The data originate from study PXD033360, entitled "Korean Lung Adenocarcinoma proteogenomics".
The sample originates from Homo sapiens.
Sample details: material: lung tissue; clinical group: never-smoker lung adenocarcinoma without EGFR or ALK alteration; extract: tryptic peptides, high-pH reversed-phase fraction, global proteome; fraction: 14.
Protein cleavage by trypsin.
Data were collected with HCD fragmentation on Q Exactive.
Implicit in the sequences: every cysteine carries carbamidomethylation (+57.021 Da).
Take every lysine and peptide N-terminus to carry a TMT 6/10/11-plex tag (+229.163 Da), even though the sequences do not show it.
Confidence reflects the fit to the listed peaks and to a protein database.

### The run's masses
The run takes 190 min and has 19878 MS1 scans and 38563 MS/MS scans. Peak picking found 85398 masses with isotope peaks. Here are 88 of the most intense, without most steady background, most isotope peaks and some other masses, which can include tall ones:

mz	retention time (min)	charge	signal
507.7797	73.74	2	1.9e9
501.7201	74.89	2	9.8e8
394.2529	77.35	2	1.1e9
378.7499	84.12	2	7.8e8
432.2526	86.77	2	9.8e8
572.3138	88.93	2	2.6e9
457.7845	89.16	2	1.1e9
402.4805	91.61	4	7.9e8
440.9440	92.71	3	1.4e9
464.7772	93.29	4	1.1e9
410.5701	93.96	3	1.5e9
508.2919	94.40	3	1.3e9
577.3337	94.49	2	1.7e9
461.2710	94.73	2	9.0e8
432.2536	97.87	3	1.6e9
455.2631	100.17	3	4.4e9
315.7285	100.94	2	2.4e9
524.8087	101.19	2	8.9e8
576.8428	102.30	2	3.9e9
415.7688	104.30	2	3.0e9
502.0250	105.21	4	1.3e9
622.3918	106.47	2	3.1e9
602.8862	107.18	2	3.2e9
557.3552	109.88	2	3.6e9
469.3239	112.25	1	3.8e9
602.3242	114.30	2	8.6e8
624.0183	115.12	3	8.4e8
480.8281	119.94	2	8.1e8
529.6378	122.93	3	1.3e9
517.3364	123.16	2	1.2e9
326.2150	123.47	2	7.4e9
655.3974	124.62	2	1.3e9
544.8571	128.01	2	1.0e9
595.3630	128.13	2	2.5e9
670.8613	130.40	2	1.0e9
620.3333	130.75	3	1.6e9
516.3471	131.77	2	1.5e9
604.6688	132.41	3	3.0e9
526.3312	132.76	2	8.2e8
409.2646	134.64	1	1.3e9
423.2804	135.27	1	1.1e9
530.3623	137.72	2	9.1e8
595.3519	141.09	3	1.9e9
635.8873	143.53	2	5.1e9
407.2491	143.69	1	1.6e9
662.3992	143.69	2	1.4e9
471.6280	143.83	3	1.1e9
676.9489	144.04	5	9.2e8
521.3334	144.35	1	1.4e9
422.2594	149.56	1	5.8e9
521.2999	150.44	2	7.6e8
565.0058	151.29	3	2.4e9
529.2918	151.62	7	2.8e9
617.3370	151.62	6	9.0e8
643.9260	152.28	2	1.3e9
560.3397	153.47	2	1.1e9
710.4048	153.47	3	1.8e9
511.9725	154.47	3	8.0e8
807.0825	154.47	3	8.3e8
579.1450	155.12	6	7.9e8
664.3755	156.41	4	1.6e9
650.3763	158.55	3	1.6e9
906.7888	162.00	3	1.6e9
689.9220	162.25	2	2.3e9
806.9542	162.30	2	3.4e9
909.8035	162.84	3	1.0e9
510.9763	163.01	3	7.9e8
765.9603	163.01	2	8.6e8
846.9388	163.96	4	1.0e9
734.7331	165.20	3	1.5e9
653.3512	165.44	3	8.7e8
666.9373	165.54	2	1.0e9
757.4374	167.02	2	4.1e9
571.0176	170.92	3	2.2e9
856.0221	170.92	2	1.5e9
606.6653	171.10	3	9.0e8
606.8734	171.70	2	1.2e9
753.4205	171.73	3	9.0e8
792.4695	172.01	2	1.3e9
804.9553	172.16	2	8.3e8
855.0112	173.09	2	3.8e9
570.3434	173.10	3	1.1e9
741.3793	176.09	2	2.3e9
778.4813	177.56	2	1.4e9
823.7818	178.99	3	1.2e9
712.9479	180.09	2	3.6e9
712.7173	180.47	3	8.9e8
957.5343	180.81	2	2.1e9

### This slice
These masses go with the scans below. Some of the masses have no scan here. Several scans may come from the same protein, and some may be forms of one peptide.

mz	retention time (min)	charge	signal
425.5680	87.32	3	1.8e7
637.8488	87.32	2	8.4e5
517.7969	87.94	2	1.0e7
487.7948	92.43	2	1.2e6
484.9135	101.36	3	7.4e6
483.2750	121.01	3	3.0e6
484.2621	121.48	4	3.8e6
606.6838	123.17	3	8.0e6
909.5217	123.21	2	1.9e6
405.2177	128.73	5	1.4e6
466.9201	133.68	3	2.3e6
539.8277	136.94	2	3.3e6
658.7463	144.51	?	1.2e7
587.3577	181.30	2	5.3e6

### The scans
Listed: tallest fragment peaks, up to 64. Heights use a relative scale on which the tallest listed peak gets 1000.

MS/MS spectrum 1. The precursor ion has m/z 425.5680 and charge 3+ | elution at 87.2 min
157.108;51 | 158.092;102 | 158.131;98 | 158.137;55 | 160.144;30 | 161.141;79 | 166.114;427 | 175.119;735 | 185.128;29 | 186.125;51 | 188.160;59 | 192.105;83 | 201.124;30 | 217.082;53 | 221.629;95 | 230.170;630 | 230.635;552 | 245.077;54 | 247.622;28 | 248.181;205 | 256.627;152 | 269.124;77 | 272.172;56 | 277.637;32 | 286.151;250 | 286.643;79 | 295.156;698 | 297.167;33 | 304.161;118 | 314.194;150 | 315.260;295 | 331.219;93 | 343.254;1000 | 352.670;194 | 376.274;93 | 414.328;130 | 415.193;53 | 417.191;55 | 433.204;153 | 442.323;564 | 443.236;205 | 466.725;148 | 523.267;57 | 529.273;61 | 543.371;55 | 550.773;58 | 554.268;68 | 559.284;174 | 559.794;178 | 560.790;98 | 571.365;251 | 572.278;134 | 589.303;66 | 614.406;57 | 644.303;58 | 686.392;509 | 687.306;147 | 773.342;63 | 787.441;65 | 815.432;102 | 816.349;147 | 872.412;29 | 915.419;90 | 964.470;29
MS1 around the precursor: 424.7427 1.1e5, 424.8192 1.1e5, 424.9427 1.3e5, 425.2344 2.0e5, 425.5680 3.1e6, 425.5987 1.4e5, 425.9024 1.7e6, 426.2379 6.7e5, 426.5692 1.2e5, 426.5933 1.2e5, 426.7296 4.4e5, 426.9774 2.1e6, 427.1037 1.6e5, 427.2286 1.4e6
Match: LVEDEERR
Certainty: 99%
Source protein: Cytoplasmic dynein 1 heavy chain 1 (DYNC1H1, Q14204)
Fragment assignments: 157.11 y1-H2O, 158.09 y1-NH3, 166.11 y2^2, 175.12 y1, 217.08 int ED-CO, 221.63 y3-H2O^2, 230.17 whole tag, 230.64 y3^2, 245.08 int ED, 286.15 y4-H2O^2, 286.64 y4-NH3^2, 295.16 y4^2, 314.19 y2-NH3, 315.26 a1, 331.22 y2, 343.25 b1, 352.67 y5^2, 414.33 a2, 415.19 int EER, 417.19 y6^2, 442.32 b2, 443.24 y3-NH3, 466.73 y7^2, 543.37 a3, 571.37 b3, 572.28 y4-NH3, 589.30 y4, 686.39 b4, 687.31 y5-NH3, 787.44 a5, 815.43 b5, 816.35 y6-NH3, 915.42 y7-NH3

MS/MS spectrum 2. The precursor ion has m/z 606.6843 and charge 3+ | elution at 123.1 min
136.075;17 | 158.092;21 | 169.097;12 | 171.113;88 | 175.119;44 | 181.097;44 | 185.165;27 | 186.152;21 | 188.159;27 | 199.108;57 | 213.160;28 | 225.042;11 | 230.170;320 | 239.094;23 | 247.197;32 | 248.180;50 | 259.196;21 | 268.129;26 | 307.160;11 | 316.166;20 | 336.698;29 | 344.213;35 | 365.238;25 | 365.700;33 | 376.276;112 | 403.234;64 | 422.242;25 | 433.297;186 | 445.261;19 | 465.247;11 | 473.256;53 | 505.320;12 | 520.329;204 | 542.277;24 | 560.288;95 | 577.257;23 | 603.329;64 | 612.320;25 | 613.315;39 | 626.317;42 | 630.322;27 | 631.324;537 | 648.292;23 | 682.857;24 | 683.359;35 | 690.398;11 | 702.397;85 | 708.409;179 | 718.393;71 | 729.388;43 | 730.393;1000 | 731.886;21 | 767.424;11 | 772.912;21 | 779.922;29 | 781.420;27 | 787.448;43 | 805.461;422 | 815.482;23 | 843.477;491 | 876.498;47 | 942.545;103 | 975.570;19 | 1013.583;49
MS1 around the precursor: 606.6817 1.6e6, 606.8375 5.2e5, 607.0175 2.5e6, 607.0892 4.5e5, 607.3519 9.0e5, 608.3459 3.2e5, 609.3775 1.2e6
Match: NESAVIVAPTSSGK
Certainty: 99%
Source protein: Probable ATP-dependent RNA helicase DDX60 (DDX60, Q8IY21) (or a close relative)
Fragment assignments: 169.10 int AP, 171.11 int AV, 181.10 int PT-H2O, 185.17 int VI-CO, 199.11 int PT, 213.16 int VI, 230.17 whole tag, 344.21 b1, 376.28 y1, 403.23 y6^2, 433.30 y2, 445.26 a2, 473.26 b2, 520.33 y3, 542.28 b3-H2O, 560.29 b3, 603.33 a4, 613.32 b4-H2O, 631.32 b4, 690.40 y5-H2O, 702.40 a5, 708.41 y5, 730.39 b5, 787.45 y6-H2O, 805.46 y6, 815.48 a6, 843.48 b6, 876.50 y7, 942.55 b7, 975.57 y8, 1013.58 b8

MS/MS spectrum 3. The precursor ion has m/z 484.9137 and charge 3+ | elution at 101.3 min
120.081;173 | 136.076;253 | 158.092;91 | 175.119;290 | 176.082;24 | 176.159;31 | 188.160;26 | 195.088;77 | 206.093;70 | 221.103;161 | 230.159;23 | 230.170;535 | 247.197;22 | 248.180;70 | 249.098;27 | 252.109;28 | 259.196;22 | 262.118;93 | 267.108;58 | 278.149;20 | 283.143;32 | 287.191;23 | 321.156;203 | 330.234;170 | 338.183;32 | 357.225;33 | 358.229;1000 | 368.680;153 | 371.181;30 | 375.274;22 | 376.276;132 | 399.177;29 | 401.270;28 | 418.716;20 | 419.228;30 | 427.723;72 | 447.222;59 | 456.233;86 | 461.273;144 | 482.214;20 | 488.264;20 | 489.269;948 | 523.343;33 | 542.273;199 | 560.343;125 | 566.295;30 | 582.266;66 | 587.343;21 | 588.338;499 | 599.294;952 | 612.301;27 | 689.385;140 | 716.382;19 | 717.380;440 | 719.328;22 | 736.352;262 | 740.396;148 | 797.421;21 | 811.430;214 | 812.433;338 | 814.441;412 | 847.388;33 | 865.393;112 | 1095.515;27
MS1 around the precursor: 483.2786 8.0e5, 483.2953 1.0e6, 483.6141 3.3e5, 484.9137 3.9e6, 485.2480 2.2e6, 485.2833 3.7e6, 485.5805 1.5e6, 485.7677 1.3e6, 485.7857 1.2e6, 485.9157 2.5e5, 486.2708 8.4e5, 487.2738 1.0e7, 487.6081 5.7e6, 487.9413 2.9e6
Match: QMVEHGGFYR
Certainty: 99%
Source protein: Cytoplasmic dynein 1 heavy chain 1 (DYNC1H1, Q14204)
Fragment assignments: 120.08 immonium F, 136.08 immonium Y, 158.09 y1-NH3, 175.12 y1, 195.09 int HG, 230.17 whole tag, 249.10 int EH-H2O, 252.11 int HGG, 262.12 int GGF, 267.11 int EH, 321.16 y2-NH3, 330.23 a1, 338.18 y2, 358.23 b1, 368.68 y6^2, 399.18 int HGGF, 418.72 b5-H2O^2, 427.72 b5^2, 456.23 b6^2, 461.27 a2, 489.27 b2, 542.27 y4, 560.34 a3, 582.27 y5-NH3, 588.34 b3, 599.29 y5, 689.39 a4, 717.38 b4, 719.33 y6-NH3, 736.35 y6, 847.39 y7-H2O, 865.39 y7

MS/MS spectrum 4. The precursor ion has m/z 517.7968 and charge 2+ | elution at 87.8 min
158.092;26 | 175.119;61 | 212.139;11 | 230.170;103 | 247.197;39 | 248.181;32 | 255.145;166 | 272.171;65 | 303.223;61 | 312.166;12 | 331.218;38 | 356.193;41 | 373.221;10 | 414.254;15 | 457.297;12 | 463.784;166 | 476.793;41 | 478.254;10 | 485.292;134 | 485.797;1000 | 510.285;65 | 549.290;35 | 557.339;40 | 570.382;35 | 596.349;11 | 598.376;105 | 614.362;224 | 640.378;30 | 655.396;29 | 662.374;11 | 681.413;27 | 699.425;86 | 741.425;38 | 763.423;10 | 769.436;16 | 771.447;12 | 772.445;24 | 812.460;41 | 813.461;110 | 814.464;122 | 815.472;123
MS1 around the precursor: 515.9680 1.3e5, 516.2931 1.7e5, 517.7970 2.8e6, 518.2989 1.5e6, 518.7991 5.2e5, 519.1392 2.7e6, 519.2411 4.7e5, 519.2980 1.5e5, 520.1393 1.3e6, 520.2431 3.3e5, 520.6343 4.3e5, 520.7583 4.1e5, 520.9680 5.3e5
Match: TM[Oxidation]AITPR
Certainty: 99%
Source protein: Cytoplasmic dynein 1 heavy chain 1 (DYNC1H1, Q14204)
Fragment assignments: 158.09 y1-NH3, 175.12 y1, 230.17 whole tag, 255.15 y2-NH3, 272.17 y2, 303.22 a1, 331.22 b1, 356.19 y3-NH3, 373.22 y3, 414.25 b2-CH4SO, 478.25 b2, 485.29 b3-CH4SO, 485.80 parent-CH4SO^2, 549.29 b3, 557.34 y5, 598.38 b4-CH4SO, 640.38 y6-CH4SO, 662.37 b4, 699.43 b5-CH4SO, 763.42 b5

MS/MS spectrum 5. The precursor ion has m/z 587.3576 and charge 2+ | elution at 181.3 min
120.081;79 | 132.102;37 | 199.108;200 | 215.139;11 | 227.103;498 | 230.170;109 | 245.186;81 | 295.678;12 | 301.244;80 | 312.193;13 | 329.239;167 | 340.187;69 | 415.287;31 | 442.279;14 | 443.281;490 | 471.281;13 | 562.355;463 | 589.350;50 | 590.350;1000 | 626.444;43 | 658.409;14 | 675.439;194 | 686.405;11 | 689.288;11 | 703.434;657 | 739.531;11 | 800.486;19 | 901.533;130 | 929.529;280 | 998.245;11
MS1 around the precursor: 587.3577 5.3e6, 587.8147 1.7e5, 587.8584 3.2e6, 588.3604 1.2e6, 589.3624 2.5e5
Match: VNFLPEII
Certainty: 99%
Source protein: Cytoplasmic dynein 1 heavy chain 1 (DYNC1H1, Q14204)
Fragment assignments: 120.08 immonium F, 132.10 y1, 199.11 int PE-CO, 227.10 int PE, 230.17 whole tag, 245.19 y2, 301.24 a1, 329.24 b1, 340.19 int LPE, 415.29 a2, 443.28 b2, 471.28 y4, 562.36 a3, 590.35 b3, 675.44 a4, 686.41 b4-NH3, 703.43 b4, 800.49 b5, 901.53 a6, 929.53 b6

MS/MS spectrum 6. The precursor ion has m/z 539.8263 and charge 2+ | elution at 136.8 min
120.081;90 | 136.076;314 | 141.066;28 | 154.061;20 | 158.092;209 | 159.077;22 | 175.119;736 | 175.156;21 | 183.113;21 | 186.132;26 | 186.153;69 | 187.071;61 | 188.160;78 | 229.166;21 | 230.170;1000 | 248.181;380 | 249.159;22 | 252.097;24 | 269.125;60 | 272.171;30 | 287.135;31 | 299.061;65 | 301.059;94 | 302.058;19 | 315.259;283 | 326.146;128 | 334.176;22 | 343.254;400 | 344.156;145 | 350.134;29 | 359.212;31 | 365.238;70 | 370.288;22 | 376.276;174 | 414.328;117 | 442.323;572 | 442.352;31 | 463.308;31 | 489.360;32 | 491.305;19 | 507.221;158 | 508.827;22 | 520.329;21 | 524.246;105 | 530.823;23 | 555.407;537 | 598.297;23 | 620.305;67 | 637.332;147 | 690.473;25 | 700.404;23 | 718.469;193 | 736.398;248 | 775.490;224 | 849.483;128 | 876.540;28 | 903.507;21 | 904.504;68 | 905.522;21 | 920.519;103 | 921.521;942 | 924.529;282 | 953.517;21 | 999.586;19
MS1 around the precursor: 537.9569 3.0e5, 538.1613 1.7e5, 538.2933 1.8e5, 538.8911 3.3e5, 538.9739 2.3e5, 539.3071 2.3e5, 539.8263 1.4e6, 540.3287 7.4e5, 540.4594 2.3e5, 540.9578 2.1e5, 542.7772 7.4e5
Match: LVLYGER
Certainty: 99%
Source protein: Probable ATP-dependent RNA helicase DDX60 (DDX60, Q8IY21)
Fragment assignments: 136.08 immonium Y, 158.09 y1-NH3, 159.08 int GE-CO, 175.12 y1, 187.07 int GE, 230.17 whole tag, 287.14 y2-NH3, 315.26 a1, 334.18 int LYG, 343.25 b1, 344.16 y3-NH3, 350.13 int YGE, 414.33 a2, 442.32 b2, 507.22 y4-NH3, 524.25 y4, 530.82 parent-H2O^2, 555.41 b3, 620.31 y5-NH3, 637.33 y5, 690.47 a4, 718.47 b4, 736.40 y6, 775.49 b5

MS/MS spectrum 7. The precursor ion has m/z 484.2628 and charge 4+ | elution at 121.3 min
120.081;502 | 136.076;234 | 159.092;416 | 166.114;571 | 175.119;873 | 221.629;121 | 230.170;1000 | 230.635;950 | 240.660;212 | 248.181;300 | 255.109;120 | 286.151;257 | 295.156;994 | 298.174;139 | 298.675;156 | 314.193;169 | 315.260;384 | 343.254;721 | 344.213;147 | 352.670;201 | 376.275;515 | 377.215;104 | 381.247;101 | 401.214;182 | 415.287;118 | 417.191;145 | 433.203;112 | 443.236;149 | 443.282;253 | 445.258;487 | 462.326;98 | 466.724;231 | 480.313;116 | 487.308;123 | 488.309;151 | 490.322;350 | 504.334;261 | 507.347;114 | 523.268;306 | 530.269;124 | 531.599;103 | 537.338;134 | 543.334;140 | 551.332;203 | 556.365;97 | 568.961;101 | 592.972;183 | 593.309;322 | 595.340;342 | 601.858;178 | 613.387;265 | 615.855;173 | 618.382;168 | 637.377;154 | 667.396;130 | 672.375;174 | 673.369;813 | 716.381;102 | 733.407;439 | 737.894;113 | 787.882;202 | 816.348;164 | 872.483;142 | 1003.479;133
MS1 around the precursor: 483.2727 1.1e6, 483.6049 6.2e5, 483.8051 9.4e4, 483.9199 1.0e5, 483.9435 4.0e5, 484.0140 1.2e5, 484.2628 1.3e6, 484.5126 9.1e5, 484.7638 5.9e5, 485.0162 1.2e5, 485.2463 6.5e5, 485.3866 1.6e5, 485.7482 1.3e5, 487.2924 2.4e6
Compared with scan 1, the neutral mass is about 659.34 Da heavier. Recurring here: that scan's b1, y1, y2^2, y3^2, y4^2, y5^2, y6^2 and y7^2.
Match: LFQDRLVEDEERR
Certainty: 99%
Source protein: Cytoplasmic dynein 1 heavy chain 1 (DYNC1H1, Q14204)
Fragment assignments: 120.08 immonium F, 166.11 y2^2, 175.12 y1, 221.63 y3-H2O^2, 230.17 whole tag, 230.64 y3^2, 286.15 y4-H2O^2, 295.16 y4^2, 314.19 y2-NH3, 315.26 a1, 343.25 b1, 352.67 y5^2, 401.21 y9^3, 417.19 y6^2, 443.24 y3-NH3, 445.26 b5^2, 462.33 a2, 466.72 y7^2, 490.32 b2, 523.27 y8^2, 551.33 b7^2, 615.86 b8^2, 618.38 b3, 673.37 b9^2, 716.38 b4-NH3, 733.41 b4, 737.89 b10^2, 787.88 y12-NH3^2, 816.35 y6-NH3, 872.48 b5-NH3

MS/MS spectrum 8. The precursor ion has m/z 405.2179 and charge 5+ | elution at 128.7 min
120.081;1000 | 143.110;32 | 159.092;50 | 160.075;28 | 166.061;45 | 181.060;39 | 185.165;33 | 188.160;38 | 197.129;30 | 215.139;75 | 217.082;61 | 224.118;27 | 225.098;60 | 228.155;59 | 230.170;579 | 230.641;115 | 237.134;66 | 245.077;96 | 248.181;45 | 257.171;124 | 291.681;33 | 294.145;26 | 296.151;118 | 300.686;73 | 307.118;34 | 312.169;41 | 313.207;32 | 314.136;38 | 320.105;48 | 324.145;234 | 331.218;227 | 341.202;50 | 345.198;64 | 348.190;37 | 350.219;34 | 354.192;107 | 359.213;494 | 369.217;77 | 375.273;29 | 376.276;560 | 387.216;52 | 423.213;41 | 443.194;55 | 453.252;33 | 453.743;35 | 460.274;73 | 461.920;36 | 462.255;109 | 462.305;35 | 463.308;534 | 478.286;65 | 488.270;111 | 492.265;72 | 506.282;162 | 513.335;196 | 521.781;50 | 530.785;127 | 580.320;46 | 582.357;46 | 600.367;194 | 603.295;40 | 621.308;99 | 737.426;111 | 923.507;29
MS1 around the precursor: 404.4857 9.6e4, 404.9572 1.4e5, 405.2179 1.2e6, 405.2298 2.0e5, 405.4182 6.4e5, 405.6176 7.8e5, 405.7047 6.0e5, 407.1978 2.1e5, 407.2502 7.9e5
Match: EFDELVHWHSHK
Certainty: 99%
Source protein: Probable ATP-dependent RNA helicase DDX60 (DDX60, Q8IY21)
Fragment assignments: 120.08 immonium F, 159.09 immonium W, 217.08 int DE-CO, 225.10 int HS, 230.17 whole tag, 237.13 int VH, 245.08 int DE, 257.17 y2^2, 291.68 y3-H2O^2, 296.15 int HW-CO, 300.69 y3^2, 324.15 int HW, 331.22 a1, 350.22 int LVH, 354.19 y6^3, 359.21 b1, 369.22 y4^2, 376.28 y1, 387.22 y7^3, 423.21 int VHW, 453.25 y5-H2O^2, 453.74 y5-NH3^2, 462.26 y5^2, 478.29 a2, 488.27 b2-H2O, 506.28 b2, 513.34 y2, 521.78 y6-H2O^2, 530.79 y6^2, 580.32 y7^2, 582.36 y3-H2O, 600.37 y3, 603.30 b3-H2O, 621.31 b3, 737.43 y4, 923.51 y5

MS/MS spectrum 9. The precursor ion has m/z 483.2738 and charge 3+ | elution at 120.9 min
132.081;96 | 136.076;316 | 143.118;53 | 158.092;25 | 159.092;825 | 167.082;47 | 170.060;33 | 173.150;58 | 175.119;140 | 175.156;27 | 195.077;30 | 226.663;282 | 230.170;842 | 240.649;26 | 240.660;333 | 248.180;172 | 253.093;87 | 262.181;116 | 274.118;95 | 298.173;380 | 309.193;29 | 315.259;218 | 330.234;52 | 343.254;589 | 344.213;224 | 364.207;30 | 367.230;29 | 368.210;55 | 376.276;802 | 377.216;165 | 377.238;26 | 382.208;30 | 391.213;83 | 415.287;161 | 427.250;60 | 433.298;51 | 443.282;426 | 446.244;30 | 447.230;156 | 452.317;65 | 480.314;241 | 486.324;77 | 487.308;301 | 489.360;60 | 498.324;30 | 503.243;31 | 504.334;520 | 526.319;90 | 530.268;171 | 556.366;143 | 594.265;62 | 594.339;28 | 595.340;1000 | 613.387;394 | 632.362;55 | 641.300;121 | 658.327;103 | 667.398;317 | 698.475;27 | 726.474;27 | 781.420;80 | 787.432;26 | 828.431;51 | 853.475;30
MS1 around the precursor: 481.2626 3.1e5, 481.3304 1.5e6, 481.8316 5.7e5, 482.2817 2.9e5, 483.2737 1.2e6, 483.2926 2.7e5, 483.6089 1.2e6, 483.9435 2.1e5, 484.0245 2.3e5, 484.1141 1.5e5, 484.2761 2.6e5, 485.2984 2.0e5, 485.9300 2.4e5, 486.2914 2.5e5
Match: IHDWYQK
Certainty: 99%
Source protein: Keratin, type I cytoskeletal 15 (KRT15, P19012) (or a close relative), a common contaminant
Fragment assignments: 136.08 immonium Y, 159.09 immonium W, 230.17 whole tag, 240.66 b2^2, 253.09 int HD, 298.17 b3^2, 315.26 a1, 343.25 b1, 376.28 y1, 382.21 b4-H2O^2, 391.21 b4^2, 452.32 a2, 480.31 b2, 486.32 y2-H2O, 487.31 y2-NH3, 504.33 y2, 595.34 b3, 667.40 y3, 781.42 b4, 853.48 y4

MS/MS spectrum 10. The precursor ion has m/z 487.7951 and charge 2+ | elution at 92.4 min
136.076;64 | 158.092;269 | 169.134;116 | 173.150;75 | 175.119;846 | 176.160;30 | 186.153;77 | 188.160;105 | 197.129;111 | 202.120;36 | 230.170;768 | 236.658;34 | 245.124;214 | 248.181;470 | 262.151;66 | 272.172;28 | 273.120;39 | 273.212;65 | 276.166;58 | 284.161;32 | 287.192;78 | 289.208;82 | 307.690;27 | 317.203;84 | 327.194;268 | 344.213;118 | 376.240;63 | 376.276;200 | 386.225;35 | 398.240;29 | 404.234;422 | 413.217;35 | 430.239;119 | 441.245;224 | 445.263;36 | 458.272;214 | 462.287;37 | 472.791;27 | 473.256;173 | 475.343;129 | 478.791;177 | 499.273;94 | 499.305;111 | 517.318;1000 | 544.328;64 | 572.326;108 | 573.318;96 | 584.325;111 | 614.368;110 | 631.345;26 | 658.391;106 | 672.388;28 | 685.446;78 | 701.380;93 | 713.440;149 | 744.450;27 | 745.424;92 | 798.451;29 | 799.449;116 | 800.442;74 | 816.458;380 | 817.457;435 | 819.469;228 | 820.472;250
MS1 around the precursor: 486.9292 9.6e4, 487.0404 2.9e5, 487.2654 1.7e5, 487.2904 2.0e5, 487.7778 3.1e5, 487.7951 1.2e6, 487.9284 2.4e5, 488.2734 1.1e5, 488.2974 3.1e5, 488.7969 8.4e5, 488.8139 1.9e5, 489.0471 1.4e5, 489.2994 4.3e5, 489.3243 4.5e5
Match: SSIPVSR
Certainty: 80%
Next best: SSLPVSR 20%
These differ only by I and L, which have the same mass.
Source protein: Cytoplasmic dynein 1 heavy chain 1 (DYNC1H1, Q14204) (or a close relative)
Fragment assignments, assuming the first: 158.09 y1-NH3, 169.13 int PV-CO, 175.12 y1, 197.13 int PV, 230.17 whole tag, 245.12 y2-NH3, 262.15 y2, 284.16 int PVS, 289.21 a1, 317.20 b1, 376.24 a2, 386.23 b2-H2O, 404.23 b2, 441.25 y4-NH3, 458.27 y4, 478.79 parent-H2O^2, 499.31 b3-H2O, 517.32 b3, 614.37 b4, 658.39 y6, 685.45 a5, 713.44 b5

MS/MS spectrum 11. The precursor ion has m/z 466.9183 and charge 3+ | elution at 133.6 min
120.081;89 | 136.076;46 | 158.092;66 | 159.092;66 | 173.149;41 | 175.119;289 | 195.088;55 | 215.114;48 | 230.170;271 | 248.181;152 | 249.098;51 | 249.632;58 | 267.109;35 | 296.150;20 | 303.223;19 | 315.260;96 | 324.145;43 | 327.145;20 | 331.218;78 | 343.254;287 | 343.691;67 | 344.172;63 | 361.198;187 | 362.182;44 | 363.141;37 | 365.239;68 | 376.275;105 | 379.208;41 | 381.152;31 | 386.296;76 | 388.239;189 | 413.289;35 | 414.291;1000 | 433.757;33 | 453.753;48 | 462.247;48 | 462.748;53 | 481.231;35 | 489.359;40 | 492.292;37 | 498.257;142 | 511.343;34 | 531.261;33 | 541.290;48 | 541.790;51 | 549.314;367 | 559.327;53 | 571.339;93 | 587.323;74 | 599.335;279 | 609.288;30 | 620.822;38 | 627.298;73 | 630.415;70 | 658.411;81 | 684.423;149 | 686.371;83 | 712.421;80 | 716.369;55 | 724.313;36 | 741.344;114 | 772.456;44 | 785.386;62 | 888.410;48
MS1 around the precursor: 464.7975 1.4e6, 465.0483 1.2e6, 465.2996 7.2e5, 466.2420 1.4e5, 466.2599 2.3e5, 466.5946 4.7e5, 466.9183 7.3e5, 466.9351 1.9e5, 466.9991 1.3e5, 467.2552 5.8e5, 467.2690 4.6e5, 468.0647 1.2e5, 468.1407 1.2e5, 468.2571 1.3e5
Match: LAPFNEHWR
Certainty: 90%
Source protein: Carbohydrate sulfotransferase 12 (CHST12, Q9NRB3)
Fragment assignments: 120.08 immonium F, 158.09 y1-NH3, 159.09 immonium W, 175.12 y1, 230.17 whole tag, 249.10 int EH-H2O, 249.63 y3^2, 267.11 int EH, 296.15 int HW-CO, 315.26 a1, 324.15 int HW, 343.25 b1, 344.17 y2-NH3, 361.20 y2, 363.14 int NEH-H2O, 381.15 int NEH, 386.30 a2, 414.29 b2, 481.23 y3-NH3, 498.26 y3, 511.34 b3, 609.29 y4-H2O, 627.30 y4, 630.42 a4, 658.41 b4, 724.31 y5-NH3, 741.34 y5, 772.46 b5, 888.41 y6
Likely also present: TGPNLHGLFGR [z=3] - 379.21 y3, 388.24 b2, 492.29 y4, 549.31 y5, 599.34 b4, 686.37 y6, 712.42 b5

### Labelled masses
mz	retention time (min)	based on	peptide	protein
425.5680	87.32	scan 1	LVEDEERR	DYNC1H1
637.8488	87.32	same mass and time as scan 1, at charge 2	LVEDEERR	DYNC1H1
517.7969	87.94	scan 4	TM[Oxidation]AITPR	DYNC1H1
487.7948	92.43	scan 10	SSIPVSR (I or L uncertain)	DYNC1H1 (or a close relative)
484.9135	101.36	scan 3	QMVEHGGFYR	DYNC1H1
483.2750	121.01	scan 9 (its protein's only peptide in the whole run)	IHDWYQK	KRT15 (or a close relative), a contaminant (rests on one peptide)
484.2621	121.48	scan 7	LFQDRLVEDEERR	DYNC1H1
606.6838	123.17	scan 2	NESAVIVAPTSSGK	DDX60 (or a close relative)
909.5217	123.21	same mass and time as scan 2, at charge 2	NESAVIVAPTSSGK	DDX60 (or a close relative)
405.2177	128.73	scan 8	EFDELVHWHSHK	DDX60
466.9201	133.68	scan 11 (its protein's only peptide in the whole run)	LAPFNEHWR	CHST12 (rests on one peptide)
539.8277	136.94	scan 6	LVLYGER	DDX60
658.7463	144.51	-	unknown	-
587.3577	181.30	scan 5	VNFLPEII	DYNC1H1

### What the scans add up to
- Scans 1, 3, 4, 5, 7 and 10: 6 peptides of Cytoplasmic dynein 1 heavy chain 1 (DYNC1H1, Q14204). These scans cover residues 737-744, 2685-2694, 2832-2844, 3168-3174 and 4162-4168 of its 4646 residues. 1 of the peptides could also come from a close relative.
- Scans 2, 6 and 8: 3 peptides of Probable ATP-dependent RNA helicase DDX60 (DDX60, Q8IY21). These scans cover residues 495-506, 778-791 and 976-982 of its 1712 residues. 1 of the peptides could also come from a close relative.